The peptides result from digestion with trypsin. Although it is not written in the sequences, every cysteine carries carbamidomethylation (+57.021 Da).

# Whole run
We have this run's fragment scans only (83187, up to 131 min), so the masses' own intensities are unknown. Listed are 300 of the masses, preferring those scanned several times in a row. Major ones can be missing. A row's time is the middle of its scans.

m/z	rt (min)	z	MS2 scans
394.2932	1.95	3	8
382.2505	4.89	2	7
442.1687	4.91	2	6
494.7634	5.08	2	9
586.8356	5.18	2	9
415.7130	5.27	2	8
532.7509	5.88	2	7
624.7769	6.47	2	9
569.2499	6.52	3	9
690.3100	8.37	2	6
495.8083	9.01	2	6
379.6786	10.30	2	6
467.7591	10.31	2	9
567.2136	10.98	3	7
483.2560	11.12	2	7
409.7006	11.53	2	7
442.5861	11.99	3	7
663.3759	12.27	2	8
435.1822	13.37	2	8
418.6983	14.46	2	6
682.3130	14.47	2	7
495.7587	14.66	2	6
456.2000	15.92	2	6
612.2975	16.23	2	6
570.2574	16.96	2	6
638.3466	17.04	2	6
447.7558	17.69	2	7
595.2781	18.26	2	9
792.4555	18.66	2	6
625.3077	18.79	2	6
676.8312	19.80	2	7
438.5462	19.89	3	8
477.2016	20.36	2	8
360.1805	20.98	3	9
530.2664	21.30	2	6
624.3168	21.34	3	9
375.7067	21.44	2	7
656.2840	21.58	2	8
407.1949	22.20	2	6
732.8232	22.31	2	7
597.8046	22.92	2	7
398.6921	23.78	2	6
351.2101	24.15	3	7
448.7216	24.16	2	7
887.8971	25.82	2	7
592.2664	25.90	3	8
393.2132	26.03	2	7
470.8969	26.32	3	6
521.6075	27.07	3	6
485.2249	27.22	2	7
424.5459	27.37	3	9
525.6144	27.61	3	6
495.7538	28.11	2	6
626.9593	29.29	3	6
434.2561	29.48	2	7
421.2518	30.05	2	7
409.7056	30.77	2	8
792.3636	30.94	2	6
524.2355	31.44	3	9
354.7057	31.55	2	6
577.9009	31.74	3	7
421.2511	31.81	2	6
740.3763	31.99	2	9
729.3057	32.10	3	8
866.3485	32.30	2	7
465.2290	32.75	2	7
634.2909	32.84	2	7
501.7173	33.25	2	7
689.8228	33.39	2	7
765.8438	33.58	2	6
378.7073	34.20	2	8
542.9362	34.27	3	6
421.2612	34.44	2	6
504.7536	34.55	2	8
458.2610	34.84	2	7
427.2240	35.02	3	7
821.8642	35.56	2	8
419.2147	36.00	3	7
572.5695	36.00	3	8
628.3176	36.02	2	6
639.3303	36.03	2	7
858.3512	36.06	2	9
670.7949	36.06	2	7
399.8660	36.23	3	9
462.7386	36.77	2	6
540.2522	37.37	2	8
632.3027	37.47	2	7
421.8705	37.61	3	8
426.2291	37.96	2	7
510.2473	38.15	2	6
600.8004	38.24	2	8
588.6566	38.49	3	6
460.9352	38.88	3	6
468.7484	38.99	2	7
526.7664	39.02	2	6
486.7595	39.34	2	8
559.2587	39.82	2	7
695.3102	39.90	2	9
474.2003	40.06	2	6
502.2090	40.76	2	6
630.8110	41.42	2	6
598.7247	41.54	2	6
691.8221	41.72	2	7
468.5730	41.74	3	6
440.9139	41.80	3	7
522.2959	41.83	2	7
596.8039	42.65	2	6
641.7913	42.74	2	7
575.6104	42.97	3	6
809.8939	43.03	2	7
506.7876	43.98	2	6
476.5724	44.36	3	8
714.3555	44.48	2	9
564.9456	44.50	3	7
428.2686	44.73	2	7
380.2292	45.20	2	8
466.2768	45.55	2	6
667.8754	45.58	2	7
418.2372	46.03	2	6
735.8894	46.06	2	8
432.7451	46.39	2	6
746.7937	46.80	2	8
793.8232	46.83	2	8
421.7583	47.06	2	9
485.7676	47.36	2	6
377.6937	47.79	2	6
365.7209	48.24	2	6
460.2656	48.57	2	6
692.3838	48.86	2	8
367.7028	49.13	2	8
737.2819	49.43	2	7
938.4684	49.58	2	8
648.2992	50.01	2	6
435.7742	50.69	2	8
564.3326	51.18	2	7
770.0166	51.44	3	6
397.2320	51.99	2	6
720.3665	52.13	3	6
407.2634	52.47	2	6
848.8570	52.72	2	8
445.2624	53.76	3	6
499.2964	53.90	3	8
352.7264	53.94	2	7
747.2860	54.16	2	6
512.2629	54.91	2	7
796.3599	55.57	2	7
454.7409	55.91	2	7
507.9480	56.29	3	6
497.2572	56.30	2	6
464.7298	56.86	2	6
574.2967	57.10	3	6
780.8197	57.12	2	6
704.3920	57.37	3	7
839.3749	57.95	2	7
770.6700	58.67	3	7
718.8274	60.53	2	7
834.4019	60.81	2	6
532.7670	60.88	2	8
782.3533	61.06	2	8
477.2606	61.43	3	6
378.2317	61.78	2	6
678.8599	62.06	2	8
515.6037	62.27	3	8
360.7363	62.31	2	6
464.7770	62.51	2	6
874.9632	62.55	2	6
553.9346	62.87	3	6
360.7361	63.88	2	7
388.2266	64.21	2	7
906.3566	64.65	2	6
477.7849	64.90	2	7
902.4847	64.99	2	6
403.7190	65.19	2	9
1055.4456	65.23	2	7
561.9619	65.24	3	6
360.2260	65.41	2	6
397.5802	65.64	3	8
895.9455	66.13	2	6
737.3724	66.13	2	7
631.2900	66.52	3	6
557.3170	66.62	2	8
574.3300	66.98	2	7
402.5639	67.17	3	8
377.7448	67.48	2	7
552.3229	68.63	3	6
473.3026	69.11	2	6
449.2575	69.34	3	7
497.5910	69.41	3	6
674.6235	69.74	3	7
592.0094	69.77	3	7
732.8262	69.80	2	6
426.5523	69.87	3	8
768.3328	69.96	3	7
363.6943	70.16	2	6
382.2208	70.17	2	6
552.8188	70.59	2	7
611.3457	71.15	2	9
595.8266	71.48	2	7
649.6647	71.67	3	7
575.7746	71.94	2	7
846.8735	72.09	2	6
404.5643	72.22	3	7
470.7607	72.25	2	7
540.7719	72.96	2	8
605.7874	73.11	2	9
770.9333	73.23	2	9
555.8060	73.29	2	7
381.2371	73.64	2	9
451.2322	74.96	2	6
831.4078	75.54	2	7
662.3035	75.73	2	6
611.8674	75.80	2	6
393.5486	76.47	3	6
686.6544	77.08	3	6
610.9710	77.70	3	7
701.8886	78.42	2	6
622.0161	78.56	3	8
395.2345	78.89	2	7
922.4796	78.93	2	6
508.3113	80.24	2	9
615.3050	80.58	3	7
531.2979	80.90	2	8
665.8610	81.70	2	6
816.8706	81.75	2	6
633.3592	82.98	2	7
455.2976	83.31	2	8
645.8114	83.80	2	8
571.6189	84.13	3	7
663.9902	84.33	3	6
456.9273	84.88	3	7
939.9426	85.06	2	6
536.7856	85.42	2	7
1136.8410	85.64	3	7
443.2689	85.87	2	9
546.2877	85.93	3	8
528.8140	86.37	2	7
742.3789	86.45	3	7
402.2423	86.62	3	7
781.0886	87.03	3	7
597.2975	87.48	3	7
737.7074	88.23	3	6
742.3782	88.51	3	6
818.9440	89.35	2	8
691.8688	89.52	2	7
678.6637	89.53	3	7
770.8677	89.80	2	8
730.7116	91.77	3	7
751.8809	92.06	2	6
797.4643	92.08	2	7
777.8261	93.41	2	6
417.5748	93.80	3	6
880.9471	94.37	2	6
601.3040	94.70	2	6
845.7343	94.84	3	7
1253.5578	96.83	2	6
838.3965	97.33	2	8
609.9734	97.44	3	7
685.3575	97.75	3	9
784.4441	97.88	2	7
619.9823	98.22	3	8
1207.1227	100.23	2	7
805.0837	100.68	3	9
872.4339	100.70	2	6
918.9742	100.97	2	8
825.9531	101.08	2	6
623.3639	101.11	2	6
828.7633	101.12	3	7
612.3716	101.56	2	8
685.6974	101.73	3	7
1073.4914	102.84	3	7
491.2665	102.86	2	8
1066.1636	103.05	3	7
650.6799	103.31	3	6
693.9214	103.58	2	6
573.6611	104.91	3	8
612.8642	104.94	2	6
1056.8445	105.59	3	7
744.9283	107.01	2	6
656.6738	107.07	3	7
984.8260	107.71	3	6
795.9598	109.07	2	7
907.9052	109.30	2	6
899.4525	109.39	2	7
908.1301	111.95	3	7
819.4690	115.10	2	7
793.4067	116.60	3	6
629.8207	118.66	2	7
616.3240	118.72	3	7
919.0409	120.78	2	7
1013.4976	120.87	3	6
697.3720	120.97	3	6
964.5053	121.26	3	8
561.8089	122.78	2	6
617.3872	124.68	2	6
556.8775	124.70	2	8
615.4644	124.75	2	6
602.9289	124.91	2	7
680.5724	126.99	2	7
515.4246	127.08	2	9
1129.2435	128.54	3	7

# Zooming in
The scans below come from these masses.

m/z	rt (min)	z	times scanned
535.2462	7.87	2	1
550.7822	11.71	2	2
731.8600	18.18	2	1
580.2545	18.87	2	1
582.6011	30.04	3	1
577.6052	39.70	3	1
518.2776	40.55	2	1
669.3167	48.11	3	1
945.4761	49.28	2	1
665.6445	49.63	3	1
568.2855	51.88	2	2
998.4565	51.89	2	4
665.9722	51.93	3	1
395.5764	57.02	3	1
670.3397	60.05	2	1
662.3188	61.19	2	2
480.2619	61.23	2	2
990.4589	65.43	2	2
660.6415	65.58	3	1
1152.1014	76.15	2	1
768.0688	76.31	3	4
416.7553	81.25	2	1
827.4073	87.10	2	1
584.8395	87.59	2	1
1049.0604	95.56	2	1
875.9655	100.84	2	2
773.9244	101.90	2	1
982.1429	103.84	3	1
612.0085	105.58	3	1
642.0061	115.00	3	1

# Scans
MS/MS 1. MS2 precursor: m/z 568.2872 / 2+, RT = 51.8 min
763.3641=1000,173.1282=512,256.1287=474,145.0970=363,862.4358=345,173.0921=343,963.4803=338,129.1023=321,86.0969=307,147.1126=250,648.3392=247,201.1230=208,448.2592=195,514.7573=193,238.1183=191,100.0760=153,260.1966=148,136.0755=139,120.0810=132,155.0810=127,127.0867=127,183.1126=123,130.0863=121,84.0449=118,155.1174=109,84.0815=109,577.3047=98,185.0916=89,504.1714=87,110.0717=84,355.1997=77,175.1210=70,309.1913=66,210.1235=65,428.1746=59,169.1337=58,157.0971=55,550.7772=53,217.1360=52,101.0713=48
Peptide: ATTVDAEGMIK, probability 0.99
Marked peaks: y1 (147.1126), y2 (260.1966), y4 (448.2592), y5 (577.3047), y6 (648.3392), y7 (763.3641), y8 (862.4358), y9 (963.4803), b2 (173.0921), y1-H2O (129.1023), y1-NH3 (130.0863), b2-H2O (155.0810), b3-H2O (256.1287), b4-H2O (355.1997), a2 (145.0970), int TV-CO (173.1282), int TV-H2O (183.1126), int TV (201.1230), imm(E-H2O) (84.0449), imm(K-NH3) (84.0815), imm(L/I) (86.0969)

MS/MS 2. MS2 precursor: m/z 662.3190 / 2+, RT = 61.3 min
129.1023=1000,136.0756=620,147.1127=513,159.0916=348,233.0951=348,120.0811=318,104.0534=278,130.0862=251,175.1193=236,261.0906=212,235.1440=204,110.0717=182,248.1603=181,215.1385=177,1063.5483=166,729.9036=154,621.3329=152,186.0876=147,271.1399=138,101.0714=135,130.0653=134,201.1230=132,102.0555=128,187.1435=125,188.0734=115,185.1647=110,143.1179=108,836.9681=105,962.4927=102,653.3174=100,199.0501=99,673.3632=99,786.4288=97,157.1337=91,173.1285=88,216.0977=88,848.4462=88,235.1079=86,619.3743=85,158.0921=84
Peptide: METNNIEMITK, probability 0.99
Marked peaks: y1 (147.1127), y2 (248.1603), y5 (621.3329), y7 (848.4462), y8 (962.4927), y9 (1063.5483), b2 (261.0906), y1-H2O (129.1023), y1-NH3 (130.0862), a2 (233.0951), parent-H2O 2+ (653.3174), imm(E) (102.0555), imm(M) (104.0534)

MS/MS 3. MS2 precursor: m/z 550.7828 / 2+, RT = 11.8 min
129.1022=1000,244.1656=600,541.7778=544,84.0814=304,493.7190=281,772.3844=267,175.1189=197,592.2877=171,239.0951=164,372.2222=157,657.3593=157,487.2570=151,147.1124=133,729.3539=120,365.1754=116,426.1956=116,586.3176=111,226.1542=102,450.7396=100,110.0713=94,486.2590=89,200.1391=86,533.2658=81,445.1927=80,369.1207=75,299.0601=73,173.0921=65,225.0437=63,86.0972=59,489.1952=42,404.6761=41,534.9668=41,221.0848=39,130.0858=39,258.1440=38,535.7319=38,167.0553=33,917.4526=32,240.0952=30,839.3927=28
Peptide: EAKDAVDGAPK, probability 0.99
Marked peaks: y1 (147.1124), y2 (244.1656), y4 (372.2222), y5 (487.2570), y6 (586.3176), y7 (657.3593), y8 (772.3844), y9 2+ (450.7396), y10 2+ (486.2590), b7 (729.3539), b7 2+ (365.1754), y1-H2O (129.1022), y1-NH3 (130.0858), y2-H2O (226.1542), b4-H2O (426.1956), b9-H2O (839.3927), a2 (173.0921), parent-H2O 2+ (541.7778), int AK (200.1391), imm(K-NH3) (84.0814)

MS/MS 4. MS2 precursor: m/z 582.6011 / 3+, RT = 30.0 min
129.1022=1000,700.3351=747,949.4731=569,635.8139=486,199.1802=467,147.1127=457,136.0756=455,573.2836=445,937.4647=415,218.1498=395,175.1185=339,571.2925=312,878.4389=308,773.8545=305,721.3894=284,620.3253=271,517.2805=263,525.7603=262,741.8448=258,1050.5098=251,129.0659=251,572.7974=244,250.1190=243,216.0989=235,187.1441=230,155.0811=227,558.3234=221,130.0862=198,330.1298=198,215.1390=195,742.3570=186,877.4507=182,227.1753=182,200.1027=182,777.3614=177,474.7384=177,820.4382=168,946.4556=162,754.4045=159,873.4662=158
Peptide: AGAM[Oxidation]EEGREQAVYYR, probability 0.90
Marked peaks: y1 (175.1185), y9 2+ (571.2925), y10 2+ (635.8139), y11 2+ (700.3351), y12 2+ (773.8545), b2 (129.0659), b3 (200.1027), imm(Y) (136.0756)

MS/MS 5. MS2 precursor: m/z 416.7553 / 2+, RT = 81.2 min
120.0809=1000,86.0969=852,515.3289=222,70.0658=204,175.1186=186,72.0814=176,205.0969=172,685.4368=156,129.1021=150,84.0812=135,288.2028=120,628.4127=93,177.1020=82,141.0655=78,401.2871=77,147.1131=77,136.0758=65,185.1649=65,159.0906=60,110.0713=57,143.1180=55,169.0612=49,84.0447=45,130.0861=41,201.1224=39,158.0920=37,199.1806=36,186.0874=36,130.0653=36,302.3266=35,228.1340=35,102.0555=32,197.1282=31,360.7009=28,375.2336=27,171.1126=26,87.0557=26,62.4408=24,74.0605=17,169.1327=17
Peptide: FGLNIIR, probability 0.99
Marked peaks: y1 (175.1186), y2 (288.2028), y3 (401.2871), y4 (515.3289), y5 (628.4127), y6 (685.4368), b2 (205.0969), y1-NH3 (158.0920), a2 (177.1020), int GL-CO (143.1180), int GL (171.1126), int LN (228.1340), imm(L/I) (86.0969), imm(N) (87.0557), imm(F) (120.0809)

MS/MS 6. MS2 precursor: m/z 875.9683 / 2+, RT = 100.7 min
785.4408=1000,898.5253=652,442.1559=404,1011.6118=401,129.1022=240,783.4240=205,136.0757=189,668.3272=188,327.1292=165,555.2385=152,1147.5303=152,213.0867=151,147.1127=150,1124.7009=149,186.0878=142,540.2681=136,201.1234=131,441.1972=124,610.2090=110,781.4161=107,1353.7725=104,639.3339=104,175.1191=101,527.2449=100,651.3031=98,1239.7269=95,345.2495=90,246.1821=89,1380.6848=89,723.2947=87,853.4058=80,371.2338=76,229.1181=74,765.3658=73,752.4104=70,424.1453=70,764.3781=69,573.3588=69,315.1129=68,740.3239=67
Peptide: ANPDNDLLLPDEVVVK, probability 0.99
Marked peaks: y1 (147.1127), y2 (246.1821), y3 (345.2495), y5 (573.3588), y7 (785.4408), y8 (898.5253), y9 (1011.6118), y10 (1124.7009), y11 (1239.7269), y12 (1353.7725), y14 2+ (783.4240), b2 (186.0878), b7 (740.3239), b8 (853.4058), y1-H2O (129.1022), b6-NH3 (610.2090), b7-NH3 (723.2947), int DL-CO (201.1234), int PD (213.0867), int DL (229.1181), int NPD (327.1292), int PDEV (441.1972), int PDND (442.1559), int PDEVV (540.2681), int PDNDL (555.2385), int PDEVVV (639.3339), int PDNDLL (668.3272)

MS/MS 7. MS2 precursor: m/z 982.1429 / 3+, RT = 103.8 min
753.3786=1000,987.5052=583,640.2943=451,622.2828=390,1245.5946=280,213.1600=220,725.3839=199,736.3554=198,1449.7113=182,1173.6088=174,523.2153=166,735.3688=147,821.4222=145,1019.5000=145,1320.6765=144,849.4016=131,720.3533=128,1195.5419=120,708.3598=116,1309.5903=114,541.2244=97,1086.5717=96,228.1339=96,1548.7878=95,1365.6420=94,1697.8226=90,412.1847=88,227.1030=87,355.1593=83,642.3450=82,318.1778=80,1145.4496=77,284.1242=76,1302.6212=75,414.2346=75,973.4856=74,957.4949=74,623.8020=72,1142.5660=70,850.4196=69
Peptide: LVLNLGYSHPVEMEDPEGLESTVDGNK via the M+2 peak, probability 0.90
Marked peaks: y3 (318.1778), y7 (720.3533), y8 (849.4016), y10 (1019.5000), y12 (1245.5946), y22 2+ (1195.5419), y25 2+ (1365.6420), b2 (213.1600), b15 (1697.8226)

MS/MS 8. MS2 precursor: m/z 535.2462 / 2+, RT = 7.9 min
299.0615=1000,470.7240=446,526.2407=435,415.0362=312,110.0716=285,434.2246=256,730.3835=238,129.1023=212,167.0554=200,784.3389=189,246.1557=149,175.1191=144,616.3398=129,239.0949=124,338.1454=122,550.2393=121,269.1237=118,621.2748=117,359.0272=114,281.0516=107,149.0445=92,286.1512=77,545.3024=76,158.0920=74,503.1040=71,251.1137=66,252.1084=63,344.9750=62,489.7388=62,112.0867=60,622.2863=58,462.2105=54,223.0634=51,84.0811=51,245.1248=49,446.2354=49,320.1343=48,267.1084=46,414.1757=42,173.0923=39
Peptide: ERYAGACSR, probability 0.99
Marked peaks: y1 (175.1191), y5 (550.2393), y6 (621.2748), y7 (784.3389), y8 2+ (470.7240), b2 (286.1512), y1-NH3 (158.0920), y2-NH3 (245.1248), y5-NH3 2+ (267.1084), y8-NH3 2+ (462.2105), b2-NH3 (269.1237), parent-H2O 2+ (526.2407), imm(R-NH3) (112.0867)

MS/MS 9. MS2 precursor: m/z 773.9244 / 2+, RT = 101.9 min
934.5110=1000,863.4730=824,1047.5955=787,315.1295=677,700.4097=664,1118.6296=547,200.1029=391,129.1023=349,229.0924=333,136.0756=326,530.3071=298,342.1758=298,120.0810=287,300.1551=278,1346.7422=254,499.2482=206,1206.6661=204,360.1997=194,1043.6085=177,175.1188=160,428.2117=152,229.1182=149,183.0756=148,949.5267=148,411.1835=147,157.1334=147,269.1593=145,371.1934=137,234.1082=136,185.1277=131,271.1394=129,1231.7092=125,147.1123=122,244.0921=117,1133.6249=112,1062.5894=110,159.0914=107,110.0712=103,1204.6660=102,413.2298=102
Peptide: no confident match
Seems to contain ions of: AQDLALAYGLGIGGAR (2+), giving y1 (175.1188), b2 (200.1029), b3 (315.1295), y4 (360.1997), b4 (428.2117), b5 (499.2482), y6 (530.3071), y8 (700.4097), y9 (863.4730), y10 (934.5110), y11 (1047.5955), y12 (1118.6296), y13 (1231.7092), y14 (1346.7422)

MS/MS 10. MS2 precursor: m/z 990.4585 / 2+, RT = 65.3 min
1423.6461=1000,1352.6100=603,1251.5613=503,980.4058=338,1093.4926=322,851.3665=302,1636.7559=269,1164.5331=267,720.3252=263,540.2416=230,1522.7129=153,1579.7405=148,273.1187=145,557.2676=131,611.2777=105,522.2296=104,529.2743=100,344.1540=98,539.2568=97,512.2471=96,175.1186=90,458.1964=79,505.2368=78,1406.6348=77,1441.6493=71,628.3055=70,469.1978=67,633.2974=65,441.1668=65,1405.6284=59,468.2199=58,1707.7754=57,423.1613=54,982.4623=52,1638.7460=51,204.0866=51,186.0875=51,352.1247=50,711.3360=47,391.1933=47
Peptide: ASNAGGVATSALEMSQNSQ[Deamidated]R, probability 0.90
Marked peaks: y1 (175.1186), y3 (391.1933), y4 (505.2368), y5 (633.2974), y6 (720.3252), y7 (851.3665), y8 (980.4058), y9 (1093.4926), y10 (1164.5331), y11 (1251.5613), y12 (1352.6100), y13 (1423.6461), y14 (1522.7129), y15 (1579.7405), y16 (1636.7559), b3 (273.1187), b4 (344.1540), b6 (458.1964), b7 (557.2676), b8 (628.3055), y13-H2O (1405.6284), b7-H2O (539.2568), b7-NH3 (540.2416), b8-NH3 (611.2777), b9-H2O (711.3360), a7 (529.2743), int NA (186.0875), y13-H2O 13C (1406.6348)

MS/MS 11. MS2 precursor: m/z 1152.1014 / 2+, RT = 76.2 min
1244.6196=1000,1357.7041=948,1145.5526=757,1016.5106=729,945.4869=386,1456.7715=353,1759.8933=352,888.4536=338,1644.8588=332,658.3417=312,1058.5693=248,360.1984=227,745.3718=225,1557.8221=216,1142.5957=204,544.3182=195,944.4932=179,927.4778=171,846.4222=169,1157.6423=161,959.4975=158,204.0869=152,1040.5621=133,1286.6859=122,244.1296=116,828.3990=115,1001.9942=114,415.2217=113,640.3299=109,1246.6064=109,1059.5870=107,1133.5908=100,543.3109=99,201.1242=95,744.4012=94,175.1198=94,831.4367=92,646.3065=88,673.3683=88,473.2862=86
Peptide: VTVDKDSTVIVEGAGSAEAIANR via the M+1 peak, probability 0.99
Marked peaks: y1 (175.1198), y3 (360.1984), y4 (473.2862), y5 (544.3182), y6 (673.3683), y7 (744.4012), y8 (831.4367), y9 (888.4536), y10 (959.4975), y11 (1016.5106), y12 (1145.5526), y13 (1244.6196), y14 (1357.7041), y15 (1456.7715), y16 (1557.8221), y17 (1644.8588), y18 (1759.8933), y19 2+ (944.4932), y20 2+ (1001.9942), b2 (201.1242), b4 (415.2217), b5 (543.3109), b6 (658.3417), b7 (745.3718), b8 (846.4222), b9 (945.4869), b10 (1058.5693), b11 (1157.6423), b12 (1286.6859), b6-H2O (640.3299), b8-H2O (828.3990), b9-H2O (927.4778), b10-H2O (1040.5621), parent-H2O 2+ (1142.5957), int DK (244.1296)

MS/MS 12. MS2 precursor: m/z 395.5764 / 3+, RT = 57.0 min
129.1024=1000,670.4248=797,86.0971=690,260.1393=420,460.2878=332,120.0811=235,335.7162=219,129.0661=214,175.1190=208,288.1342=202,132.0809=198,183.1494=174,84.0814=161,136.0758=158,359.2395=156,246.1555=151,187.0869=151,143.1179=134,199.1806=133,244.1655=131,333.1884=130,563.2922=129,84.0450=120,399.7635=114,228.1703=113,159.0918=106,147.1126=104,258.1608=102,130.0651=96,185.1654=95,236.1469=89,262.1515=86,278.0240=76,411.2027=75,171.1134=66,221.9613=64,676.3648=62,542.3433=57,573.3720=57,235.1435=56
Peptide: TWVKPITIAR, probability 0.99
Marked peaks: y1 (175.1190), y2 (246.1555), y3 (359.2395), y4 (460.2878), y5 (573.3720), y6 (670.4248), y6 2+ (335.7162), y7 2+ (399.7635), b2 (288.1342), a2 (260.1393), int VK (228.1703), imm(K-NH3) (84.0814), imm(L/I) (86.0971), imm(W) (159.0918)

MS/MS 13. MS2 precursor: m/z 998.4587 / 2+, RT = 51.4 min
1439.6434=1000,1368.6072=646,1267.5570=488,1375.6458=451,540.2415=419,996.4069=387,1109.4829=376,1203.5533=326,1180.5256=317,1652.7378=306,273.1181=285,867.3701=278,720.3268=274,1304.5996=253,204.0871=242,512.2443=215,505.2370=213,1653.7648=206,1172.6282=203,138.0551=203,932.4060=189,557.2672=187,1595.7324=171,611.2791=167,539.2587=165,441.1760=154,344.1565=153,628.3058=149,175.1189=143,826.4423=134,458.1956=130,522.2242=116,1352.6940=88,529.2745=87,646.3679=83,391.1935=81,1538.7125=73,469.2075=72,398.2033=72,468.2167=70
Relative to scan 10, the neutral mass is about 16.00 Da heavier. The peaks in common include that scan's b4, b6, b7, b8, y1, y3, y4 and y6. Shifted by that mass: scan 10's y7 to 867.3701, y8 to 996.4069, y9 to 1109.4829, y10 to 1180.5256, y11 to 1267.5570.
Peptide: ASNAGGVATSALEM[Oxidation]SQNSQ[Deamidated]R, probability 0.95
Marked peaks: y1 (175.1189), y3 (391.1935), y4 (505.2370), y6 (720.3268), y7 (867.3701), y8 (996.4069), y9 (1109.4829), y10 (1180.5256), y11 (1267.5570), y12 (1368.6072), y13 (1439.6434), y14 (1538.7125), y15 (1595.7324), b3 (273.1181), b4 (344.1565), b6 (458.1956), b7 (557.2672), b8 (628.3058), y8-CH4SO (932.4060), y11-CH4SO (1203.5533), y12-CH4SO (1304.5996), y13-CH4SO (1375.6458), b6-NH3 (441.1760), b7-H2O (539.2587), b7-NH3 (540.2415), b8-NH3 (611.2791), a7 (529.2745)

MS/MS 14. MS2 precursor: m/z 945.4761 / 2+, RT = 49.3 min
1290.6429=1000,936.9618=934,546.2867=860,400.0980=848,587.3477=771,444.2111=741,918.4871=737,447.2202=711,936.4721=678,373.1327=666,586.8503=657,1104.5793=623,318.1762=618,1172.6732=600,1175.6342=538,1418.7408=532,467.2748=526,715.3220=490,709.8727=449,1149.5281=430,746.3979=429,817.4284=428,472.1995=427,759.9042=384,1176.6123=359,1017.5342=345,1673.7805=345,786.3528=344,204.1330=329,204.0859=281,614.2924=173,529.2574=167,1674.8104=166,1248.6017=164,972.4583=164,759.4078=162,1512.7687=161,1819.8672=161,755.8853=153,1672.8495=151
Peptide: AGEDVKDASVTATVVENGK, probability 0.99
Marked peaks: y2 (204.1330), y3 (318.1762), y4 (447.2202), y5 (546.2867), y7 (746.3979), y8 (817.4284), y9 (918.4871), y10 (1017.5342), y11 (1104.5793), y12 (1175.6342), y13 (1290.6429), y14 (1418.7408), y14 2+ (709.8727), y15 2+ (759.4078), b4 (373.1327), b5 (472.1995), b7 (715.3220), b8 (786.3528), b10 (972.4583), y5-NH3 (529.2574), b13-H2O 2+ (614.2924), parent-H2O 2+ (936.4721), parent-NH3 2+ (936.9618)

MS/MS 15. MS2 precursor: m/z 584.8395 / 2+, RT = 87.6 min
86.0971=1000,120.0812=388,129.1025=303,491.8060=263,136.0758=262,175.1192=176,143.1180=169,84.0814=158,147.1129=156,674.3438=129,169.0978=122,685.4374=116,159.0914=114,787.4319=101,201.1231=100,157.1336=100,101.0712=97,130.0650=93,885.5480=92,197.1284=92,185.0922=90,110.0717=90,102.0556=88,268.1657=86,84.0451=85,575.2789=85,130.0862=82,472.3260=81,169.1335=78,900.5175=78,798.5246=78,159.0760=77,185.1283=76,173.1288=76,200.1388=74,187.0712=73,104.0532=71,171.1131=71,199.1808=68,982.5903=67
Peptide: not identified

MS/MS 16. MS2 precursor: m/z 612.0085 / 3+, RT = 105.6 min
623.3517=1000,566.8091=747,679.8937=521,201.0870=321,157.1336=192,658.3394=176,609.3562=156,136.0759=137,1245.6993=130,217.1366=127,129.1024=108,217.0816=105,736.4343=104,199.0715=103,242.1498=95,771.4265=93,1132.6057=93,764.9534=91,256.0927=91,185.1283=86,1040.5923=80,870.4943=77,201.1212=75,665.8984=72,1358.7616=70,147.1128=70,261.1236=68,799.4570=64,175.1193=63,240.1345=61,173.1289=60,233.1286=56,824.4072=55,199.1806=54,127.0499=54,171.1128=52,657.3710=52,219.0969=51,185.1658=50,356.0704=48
Peptide: LSLHRPALEDLLLGSEA, probability 0.90
Marked peaks: y2 (219.0969), b2 (201.1212), b10 (1132.6057), b10 2+ (566.8091), b11 (1245.6993), b11 2+ (623.3517), b12 (1358.7616), b12 2+ (679.8937), b13 2+ (736.4343), b14 2+ (764.9534), y2-H2O (201.0870), b15-H2O 2+ (799.4570), a2 (173.1289), int AL-CO (157.1336), int LG (171.1128), int AL (185.1283), int SE-H2O (199.0715), int SE (217.0816)

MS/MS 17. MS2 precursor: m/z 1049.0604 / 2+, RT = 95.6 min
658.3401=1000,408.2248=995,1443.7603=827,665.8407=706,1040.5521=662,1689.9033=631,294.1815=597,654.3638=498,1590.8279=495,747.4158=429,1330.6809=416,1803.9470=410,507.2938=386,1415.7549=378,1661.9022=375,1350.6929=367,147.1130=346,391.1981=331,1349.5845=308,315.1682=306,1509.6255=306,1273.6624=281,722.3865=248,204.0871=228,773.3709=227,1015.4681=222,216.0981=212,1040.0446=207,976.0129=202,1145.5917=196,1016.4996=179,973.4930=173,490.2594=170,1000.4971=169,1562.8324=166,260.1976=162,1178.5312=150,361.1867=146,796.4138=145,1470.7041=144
Peptide: NTVYLRPETAQGIFVNFK, probability 0.98
Marked peaks: y1 (147.1130), y2 (294.1815), y3 (408.2248), y4 (507.2938), y5 (654.3638), y12 (1350.6929), b2 (216.0981), b3 (315.1682), b6 (747.4158), b10 (1145.5917), b11 (1273.6624), b12 (1330.6809), b12 2+ (665.8407), b13 (1443.7603), b13 2+ (722.3865), b14 (1590.8279), b15 (1689.9033), b16 (1803.9470), b17 2+ (976.0129), y3-NH3 (391.1981), y4-NH3 (490.2594), a14 (1562.8324), a15 (1661.9022), parent-H2O 2+ (1040.0446), parent-NH3 2+ (1040.5521), int FVN (361.1867)

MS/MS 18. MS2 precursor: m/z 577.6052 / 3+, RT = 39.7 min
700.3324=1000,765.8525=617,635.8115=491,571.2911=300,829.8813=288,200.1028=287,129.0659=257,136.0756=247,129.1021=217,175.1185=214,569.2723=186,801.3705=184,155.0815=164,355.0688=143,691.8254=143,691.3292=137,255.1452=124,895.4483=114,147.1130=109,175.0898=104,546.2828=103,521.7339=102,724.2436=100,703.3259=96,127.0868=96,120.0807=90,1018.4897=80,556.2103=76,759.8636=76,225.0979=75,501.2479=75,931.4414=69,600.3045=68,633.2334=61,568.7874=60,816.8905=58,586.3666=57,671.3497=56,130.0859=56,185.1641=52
Peptide: AGAMEEGREQAVYYR via the M+1 peak, probability 0.99
Marked peaks: y1 (175.1185), y3 (501.2479), y5 (671.3497), y9 2+ (571.2911), y10 2+ (635.8115), y11 2+ (700.3324), y12 2+ (765.8525), y13 2+ (801.3705), y14 2+ (829.8813), b2 (129.0659), b3 (200.1028), y11-H2O 2+ (691.3292), y11-NH3 2+ (691.8254), imm(Y) (136.0756)

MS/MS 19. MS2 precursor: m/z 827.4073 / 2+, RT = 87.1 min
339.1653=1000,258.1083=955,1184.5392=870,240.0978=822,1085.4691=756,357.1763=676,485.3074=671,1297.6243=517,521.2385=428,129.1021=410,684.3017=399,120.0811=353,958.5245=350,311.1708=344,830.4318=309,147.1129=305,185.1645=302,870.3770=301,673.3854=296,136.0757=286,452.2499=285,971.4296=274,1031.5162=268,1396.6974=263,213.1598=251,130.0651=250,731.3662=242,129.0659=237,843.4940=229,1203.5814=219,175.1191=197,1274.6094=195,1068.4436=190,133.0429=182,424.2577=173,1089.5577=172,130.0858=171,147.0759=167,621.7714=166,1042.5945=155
Peptide: EQVIVNTWYGGEMK, probability 0.90
Marked peaks: y1 (147.1129), y5 (521.2385), y6 (684.3017), y7 (870.3770), y8 (971.4296), y9 (1085.4691), y10 (1184.5392), y11 (1297.6243), y12 (1396.6974), b2 (258.1083), b3 (357.1763), y1-H2O (129.1021), y1-NH3 (130.0858), y9-NH3 (1068.4436), b2-H2O (240.0978), b3-H2O (339.1653), b4-H2O (452.2499), int VI-CO (185.1645), int VI (213.1598), imm(Y) (136.0757)

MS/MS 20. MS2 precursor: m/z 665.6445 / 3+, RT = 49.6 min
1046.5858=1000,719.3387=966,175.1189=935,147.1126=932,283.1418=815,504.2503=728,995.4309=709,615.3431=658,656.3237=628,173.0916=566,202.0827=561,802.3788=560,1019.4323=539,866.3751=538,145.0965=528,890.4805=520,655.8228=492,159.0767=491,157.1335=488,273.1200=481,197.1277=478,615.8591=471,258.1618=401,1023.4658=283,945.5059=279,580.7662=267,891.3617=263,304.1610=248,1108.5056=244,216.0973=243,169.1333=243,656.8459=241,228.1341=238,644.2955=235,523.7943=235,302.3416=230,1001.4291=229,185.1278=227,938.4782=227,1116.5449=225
Relative to scan 13, the neutral mass is about 0.99 Da lighter. The peaks in common include scan 13's b3 and y1. Moved by the same mass: that scan's y4 to 504.2503, y6 to 719.3387, y7 to 866.3751, y8 to 995.4309, y9 to 1108.5056.
Peptide: ASNAGGVATSALEM[Oxidation]SQNSQR, probability 0.90
Marked peaks: y1 (175.1189), y4 (504.2503), y6 (719.3387), y7 (866.3751), y8 (995.4309), y9 (1108.5056), b2 (159.0767), b3 (273.1200), y7-CH4SO (802.3788), int GVA (228.1341)

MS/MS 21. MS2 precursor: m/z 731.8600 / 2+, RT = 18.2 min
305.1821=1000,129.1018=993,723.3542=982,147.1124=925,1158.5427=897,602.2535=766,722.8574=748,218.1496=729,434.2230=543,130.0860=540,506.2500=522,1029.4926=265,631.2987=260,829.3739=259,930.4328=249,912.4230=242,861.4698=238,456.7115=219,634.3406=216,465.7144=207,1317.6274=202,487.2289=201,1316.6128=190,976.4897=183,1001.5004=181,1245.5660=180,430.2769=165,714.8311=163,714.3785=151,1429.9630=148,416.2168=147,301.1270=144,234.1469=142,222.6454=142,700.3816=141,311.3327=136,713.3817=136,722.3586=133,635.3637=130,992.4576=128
Peptide: NRTDDQVTVESAK, probability 0.99
Marked peaks: y1 (147.1124), y2 (218.1496), y3 (305.1821), y4 (434.2230), y6 (634.3406), y8 (861.4698), y9 (976.4897), b4 (487.2289), b5 (602.2535), b7 (829.3739), b8 (930.4328), b8 2+ (465.7144), b9 (1029.4926), b10 (1158.5427), b11 (1245.5660), b12 (1316.6128), y1-H2O (129.1018), y1-NH3 (130.0860), y4-H2O (416.2168), b8-H2O (912.4230), b8-H2O 2+ (456.7115), b9-H2O 2+ (506.2500), a9 (1001.5004), parent-H2O 2+ (722.8574), parent-NH3 2+ (723.3542), b12 13C (1317.6274)

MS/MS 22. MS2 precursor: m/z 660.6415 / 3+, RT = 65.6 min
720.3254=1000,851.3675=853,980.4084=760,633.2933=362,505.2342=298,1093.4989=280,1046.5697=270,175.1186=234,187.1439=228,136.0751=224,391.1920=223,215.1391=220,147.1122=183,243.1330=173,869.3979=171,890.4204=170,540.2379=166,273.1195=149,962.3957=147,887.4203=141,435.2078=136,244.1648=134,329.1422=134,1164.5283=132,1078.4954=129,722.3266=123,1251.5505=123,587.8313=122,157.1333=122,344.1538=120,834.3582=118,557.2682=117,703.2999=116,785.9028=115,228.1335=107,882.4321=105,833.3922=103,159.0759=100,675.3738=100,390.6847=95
Same neutral mass as scan 10, in a different charge state and at about the same time. The peaks in common include scan 10's y4, y5, y6, y7, y8, y9, y10 and y11.
Peptide: ASNAGGVATSALEMSQNSQ[Deamidated]R, probability 0.90; or ASNAGGVATSALEMSQN[Deamidated]SQR, probability 0.05
The fragments leave the site open.
Marked peaks under the best match: y1 (175.1186), y3 (391.1920), y4 (505.2342), y5 (633.2933), y6 (720.3254), y7 (851.3675), y8 (980.4084), y9 (1093.4989), y10 (1164.5283), y11 (1251.5505), b2 (159.0759), b3 (273.1195), b4 (344.1538), b7 (557.2682), b11 (887.4203), y6-NH3 (703.2999), y8-H2O (962.3957), b7-NH3 (540.2379), int LE-CO (215.1391), int GVA (228.1335), int LE (243.1330)

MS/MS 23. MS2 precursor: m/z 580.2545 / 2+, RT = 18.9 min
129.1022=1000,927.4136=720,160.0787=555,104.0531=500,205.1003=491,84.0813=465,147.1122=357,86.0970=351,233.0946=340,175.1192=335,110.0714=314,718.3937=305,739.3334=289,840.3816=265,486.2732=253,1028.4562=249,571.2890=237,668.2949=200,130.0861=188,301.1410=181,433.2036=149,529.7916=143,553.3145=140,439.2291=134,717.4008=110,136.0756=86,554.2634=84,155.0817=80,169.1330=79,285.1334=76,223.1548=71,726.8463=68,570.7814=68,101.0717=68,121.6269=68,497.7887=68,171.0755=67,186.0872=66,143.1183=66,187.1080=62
Peptide: MTSTANDTYR, probability 0.99
Marked peaks: y1 (175.1192), y3 (439.2291), y5 (668.2949), y6 (739.3334), y7 (840.3816), y8 (927.4136), y9 (1028.4562), b2 (233.0946), a2 (205.1003), imm(M) (104.0531), imm(Y) (136.0756)

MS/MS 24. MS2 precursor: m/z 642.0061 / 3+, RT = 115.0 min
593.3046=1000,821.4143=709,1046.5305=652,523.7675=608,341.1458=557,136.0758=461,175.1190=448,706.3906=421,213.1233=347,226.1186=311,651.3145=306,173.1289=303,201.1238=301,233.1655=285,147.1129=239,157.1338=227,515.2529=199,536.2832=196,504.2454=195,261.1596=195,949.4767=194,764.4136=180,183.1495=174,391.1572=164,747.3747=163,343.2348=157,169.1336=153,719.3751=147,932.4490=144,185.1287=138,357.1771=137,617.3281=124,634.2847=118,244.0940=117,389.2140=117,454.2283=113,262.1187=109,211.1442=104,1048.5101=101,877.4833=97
Peptide: FLFNEILPQDLGFVDR via the M+1 peak, probability 0.99
Marked peaks: y1 (175.1190), y3 (389.2140), y4 (536.2832), y5 (593.3046), y6 (706.3906), y7 (821.4143), y8 (949.4767), y9 (1046.5305), y9 2+ (523.7675), b2 (261.1596), b5 (651.3145), b7 (877.4833), y8-NH3 (932.4490), y9-NH3 2+ (515.2529), b5-NH3 (634.2847), b6-NH3 (747.3747), a2 (233.1655), int LP-CO (183.1495), int LP (211.1442), int PQ (226.1186), int NE (244.0940), int FN (262.1187), int PQD (341.1458), int NEI (357.1771), int LPQD (454.2283), int LFNE (504.2454)

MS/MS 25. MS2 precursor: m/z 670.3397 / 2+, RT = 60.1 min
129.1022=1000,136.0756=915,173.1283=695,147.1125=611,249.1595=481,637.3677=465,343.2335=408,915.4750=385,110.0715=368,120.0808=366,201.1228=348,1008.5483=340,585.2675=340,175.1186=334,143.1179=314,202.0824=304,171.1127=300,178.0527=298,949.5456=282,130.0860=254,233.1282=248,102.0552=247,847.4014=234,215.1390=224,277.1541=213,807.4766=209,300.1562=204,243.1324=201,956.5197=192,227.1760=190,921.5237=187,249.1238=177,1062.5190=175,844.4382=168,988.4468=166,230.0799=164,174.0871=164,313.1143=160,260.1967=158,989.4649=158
Peptide: IYM[Oxidation]ADGSELPVK via the M+1 peak, probability 0.80
Marked peaks: y1 (147.1125), y3 (343.2335), y8 (844.4382), y9 (915.4750), y10 (1062.5190), b2 (277.1541), y1-H2O (129.1022), y1-NH3 (130.0860), a2 (249.1595), imm(E) (102.0552), imm(Y) (136.0756)

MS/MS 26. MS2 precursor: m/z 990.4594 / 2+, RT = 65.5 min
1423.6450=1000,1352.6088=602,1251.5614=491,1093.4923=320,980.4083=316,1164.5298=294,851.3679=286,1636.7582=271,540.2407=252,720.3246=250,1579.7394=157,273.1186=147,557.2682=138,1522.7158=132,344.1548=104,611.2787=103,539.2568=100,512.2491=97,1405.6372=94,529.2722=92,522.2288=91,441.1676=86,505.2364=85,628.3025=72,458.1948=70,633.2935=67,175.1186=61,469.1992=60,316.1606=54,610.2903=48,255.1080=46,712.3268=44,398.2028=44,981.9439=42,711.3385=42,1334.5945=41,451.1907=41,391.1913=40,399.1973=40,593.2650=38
The same neutral mass as scan 22, in a different charge state and at about the same time. The peaks in common include that scan's y4, y5, y6, y7, y8, y9, y10 and y11.
Peptide: ASNAGGVATSALEMSQNSQ[Deamidated]R, probability 0.90; or ASNAGGVATSALEMSQN[Deamidated]SQR, probability 0.05
The fragments leave the site open.
Marked peaks under the best match: y1 (175.1186), y3 (391.1913), y4 (505.2364), y5 (633.2935), y6 (720.3246), y7 (851.3679), y8 (980.4083), y9 (1093.4923), y10 (1164.5298), y11 (1251.5614), y12 (1352.6088), y13 (1423.6450), y13 2+ (712.3268), y14 (1522.7158), y15 (1579.7394), y16 (1636.7582), b3 (273.1186), b4 (344.1548), b6 (458.1948), b7 (557.2682), b8 (628.3025), y12-H2O (1334.5945), y13-H2O (1405.6372), b3-H2O (255.1080), b6-NH3 (441.1676), b7-H2O (539.2568), b7-NH3 (540.2407), b8-H2O (610.2903), b8-NH3 (611.2787), b9-H2O (711.3385), a4 (316.1606), a7 (529.2722), parent-NH3 2+ (981.9439)

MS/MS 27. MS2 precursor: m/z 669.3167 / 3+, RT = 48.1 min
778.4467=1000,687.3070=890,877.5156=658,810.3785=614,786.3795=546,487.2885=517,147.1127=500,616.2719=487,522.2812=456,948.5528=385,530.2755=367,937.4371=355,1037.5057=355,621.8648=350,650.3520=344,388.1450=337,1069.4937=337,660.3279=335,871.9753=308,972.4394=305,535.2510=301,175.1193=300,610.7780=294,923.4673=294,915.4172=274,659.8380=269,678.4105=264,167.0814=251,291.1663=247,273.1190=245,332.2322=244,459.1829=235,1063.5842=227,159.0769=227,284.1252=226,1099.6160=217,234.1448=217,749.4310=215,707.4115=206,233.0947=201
Peptide: AEDHKELNPGEVAYYDR, probability 0.90
Marked peaks: y1 (175.1193), y4 (616.2719), y5 (687.3070), y6 (786.3795), y7 (915.4172), y8 (972.4394), y9 (1069.4937), y9 2+ (535.2510), b8 (937.4371), b11 2+ (610.7780), y2-NH3 (273.1190), int PGE (284.1252)

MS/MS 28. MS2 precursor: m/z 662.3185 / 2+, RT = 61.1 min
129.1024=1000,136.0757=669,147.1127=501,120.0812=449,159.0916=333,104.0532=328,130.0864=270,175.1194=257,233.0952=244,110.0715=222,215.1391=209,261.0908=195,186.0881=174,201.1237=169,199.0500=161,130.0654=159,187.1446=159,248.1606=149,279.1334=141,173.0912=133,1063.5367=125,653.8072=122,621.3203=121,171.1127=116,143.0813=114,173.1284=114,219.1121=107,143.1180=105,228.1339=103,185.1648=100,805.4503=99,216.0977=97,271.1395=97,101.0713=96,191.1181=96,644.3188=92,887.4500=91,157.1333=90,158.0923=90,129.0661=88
Same precursor as scan 2 and at about the same time. Recurring here: that scan's b2, y1, y2, y5 and y9.
Peptide: METNNIEMITK, probability 0.90
Marked peaks: y1 (147.1127), y2 (248.1606), y5 (621.3203), y9 (1063.5367), b2 (261.0908), y1-H2O (129.1024), y1-NH3 (130.0864), a2 (233.0952), parent-NH3 2+ (653.8072), imm(M) (104.0532)

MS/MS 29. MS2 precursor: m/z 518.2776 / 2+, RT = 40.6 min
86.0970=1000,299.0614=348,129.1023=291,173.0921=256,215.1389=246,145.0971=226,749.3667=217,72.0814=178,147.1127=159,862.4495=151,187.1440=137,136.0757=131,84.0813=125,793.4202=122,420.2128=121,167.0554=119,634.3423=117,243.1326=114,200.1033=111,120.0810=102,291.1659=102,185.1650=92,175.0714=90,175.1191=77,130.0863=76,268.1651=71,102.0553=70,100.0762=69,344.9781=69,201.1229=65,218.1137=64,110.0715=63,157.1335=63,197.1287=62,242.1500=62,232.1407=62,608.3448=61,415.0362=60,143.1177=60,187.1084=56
Peptide: ATLDTIESGK via the M+1 peak, probability 0.90
Marked peaks: y1 (147.1127), y3 (291.1659), y4 (420.2128), y6 (634.3423), y7 (749.3667), y8 (862.4495), b2 (173.0921), y1-H2O (129.1023), y1-NH3 (130.0863), y2-NH3 (187.1084), b3-H2O (268.1651), a2 (145.0971), int TL-CO (187.1440), int TL-H2O (197.1287), int TL (215.1389), int IE (243.1326), imm(K-NH3) (84.0813), imm(L/I) (86.0970), imm(E) (102.0553)

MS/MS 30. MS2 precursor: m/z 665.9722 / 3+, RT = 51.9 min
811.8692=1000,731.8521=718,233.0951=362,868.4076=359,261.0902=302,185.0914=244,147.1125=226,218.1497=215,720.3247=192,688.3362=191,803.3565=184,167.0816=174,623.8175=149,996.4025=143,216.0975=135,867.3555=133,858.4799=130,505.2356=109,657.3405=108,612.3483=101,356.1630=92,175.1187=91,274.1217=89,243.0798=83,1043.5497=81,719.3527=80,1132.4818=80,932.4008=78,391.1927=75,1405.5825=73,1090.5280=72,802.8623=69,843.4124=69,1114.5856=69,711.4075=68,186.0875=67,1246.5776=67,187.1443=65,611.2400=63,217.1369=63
The same neutral mass as scan 13, in a different charge state. Shared peaks include that scan's y1, y3, y4, y6, y7 and y8.
Peptide: ASNAGGVATSALEM[Oxidation]SQNSQ[Deamidated]R, probability 0.80; or ASNAGGVATSALEM[Oxidation]SQN[Deamidated]SQR, probability 0.05
The fragments leave the site open.
Marked peaks under the best match: y1 (175.1187), y3 (391.1927), y4 (505.2356), y6 (720.3247), y7 (867.3555), y8 (996.4025), y7-CH4SO (803.3565), y8-CH4SO (932.4008)

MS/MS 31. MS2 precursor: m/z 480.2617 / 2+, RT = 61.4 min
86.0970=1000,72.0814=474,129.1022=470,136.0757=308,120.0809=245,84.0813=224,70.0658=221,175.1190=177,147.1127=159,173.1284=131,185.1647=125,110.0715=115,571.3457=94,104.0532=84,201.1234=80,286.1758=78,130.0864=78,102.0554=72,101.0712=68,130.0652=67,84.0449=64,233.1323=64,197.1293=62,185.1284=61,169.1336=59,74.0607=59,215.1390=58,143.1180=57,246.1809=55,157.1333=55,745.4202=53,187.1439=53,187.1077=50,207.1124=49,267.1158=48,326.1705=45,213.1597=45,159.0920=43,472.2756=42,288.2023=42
Peptide: not identified

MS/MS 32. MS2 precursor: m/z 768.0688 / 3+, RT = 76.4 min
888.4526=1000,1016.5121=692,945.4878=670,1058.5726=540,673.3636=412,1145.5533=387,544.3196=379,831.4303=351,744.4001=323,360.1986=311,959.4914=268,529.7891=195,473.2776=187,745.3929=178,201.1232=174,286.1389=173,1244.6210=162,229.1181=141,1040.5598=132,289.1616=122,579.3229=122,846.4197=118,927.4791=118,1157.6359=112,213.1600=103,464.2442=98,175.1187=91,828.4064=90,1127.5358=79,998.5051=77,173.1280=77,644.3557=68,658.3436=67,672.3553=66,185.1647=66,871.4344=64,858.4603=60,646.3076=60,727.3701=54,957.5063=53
Peptide: VTVDKDSTVIVEGAGSAEAIANR, probability 0.99
Marked peaks: y1 (175.1187), y2 (289.1616), y3 (360.1986), y4 (473.2776), y5 (544.3196), y6 (673.3636), y7 (744.4001), y8 (831.4303), y9 (888.4526), y10 (959.4914), y11 (1016.5121), y12 (1145.5533), y13 (1244.6210), b2 (201.1232), b6 (658.3436), b8 (846.4197), b9 (945.4878), b10 (1058.5726), b10 2+ (529.7891), b11 (1157.6359), b11 2+ (579.3229), b13 2+ (672.3553), y9-NH3 (871.4344), y11-H2O (998.5051), y12-H2O (1127.5358), b8-H2O (828.4064), b9-H2O (927.4791), b9-H2O 2+ (464.2442), b10-H2O (1040.5598), a2 (173.1280), int VI-CO (185.1647), int VI (213.1600), int VE (229.1181), int VEG (286.1389)

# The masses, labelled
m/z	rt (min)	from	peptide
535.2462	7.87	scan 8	ERYAGACSR
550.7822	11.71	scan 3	EAKDAVDGAPK
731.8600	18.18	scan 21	NRTDDQVTVESAK
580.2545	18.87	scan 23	MTSTANDTYR
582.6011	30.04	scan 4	AGAM[Oxidation]EEGREQAVYYR
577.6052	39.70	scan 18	AGAMEEGREQAVYYR via the M+1 peak
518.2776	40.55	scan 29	ATLDTIESGK via the M+1 peak
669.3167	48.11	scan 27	AEDHKELNPGEVAYYDR
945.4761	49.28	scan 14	AGEDVKDASVTATVVENGK
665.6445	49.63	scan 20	ASNAGGVATSALEM[Oxidation]SQNSQR
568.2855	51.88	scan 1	ATTVDAEGMIK
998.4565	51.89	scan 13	ASNAGGVATSALEM[Oxidation]SQNSQ[Deamidated]R
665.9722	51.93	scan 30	ASNAGGVATSALEM[Oxidation]SQNSQ[Deamidated]R (site uncertain)
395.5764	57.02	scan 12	TWVKPITIAR
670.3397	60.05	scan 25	IYM[Oxidation]ADGSELPVK via the M+1 peak (uncertain)
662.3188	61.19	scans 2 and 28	METNNIEMITK
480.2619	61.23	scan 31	not assigned
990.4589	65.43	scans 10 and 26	ASNAGGVATSALEMSQNSQ[Deamidated]R
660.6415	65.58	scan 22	ASNAGGVATSALEMSQNSQ[Deamidated]R (site uncertain)
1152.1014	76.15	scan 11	VTVDKDSTVIVEGAGSAEAIANR via the M+1 peak
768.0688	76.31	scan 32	VTVDKDSTVIVEGAGSAEAIANR
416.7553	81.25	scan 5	FGLNIIR
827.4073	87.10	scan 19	EQVIVNTWYGGEMK
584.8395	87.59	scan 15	not assigned
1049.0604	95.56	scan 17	NTVYLRPETAQGIFVNFK
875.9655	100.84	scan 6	ANPDNDLLLPDEVVVK
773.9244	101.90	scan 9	not assigned
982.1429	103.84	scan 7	LVLNLGYSHPVEMEDPEGLESTVDGNK via the M+2 peak
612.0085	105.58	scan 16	LSLHRPALEDLLLGSEA
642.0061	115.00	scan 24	FLFNEILPQDLGFVDR via the M+1 peak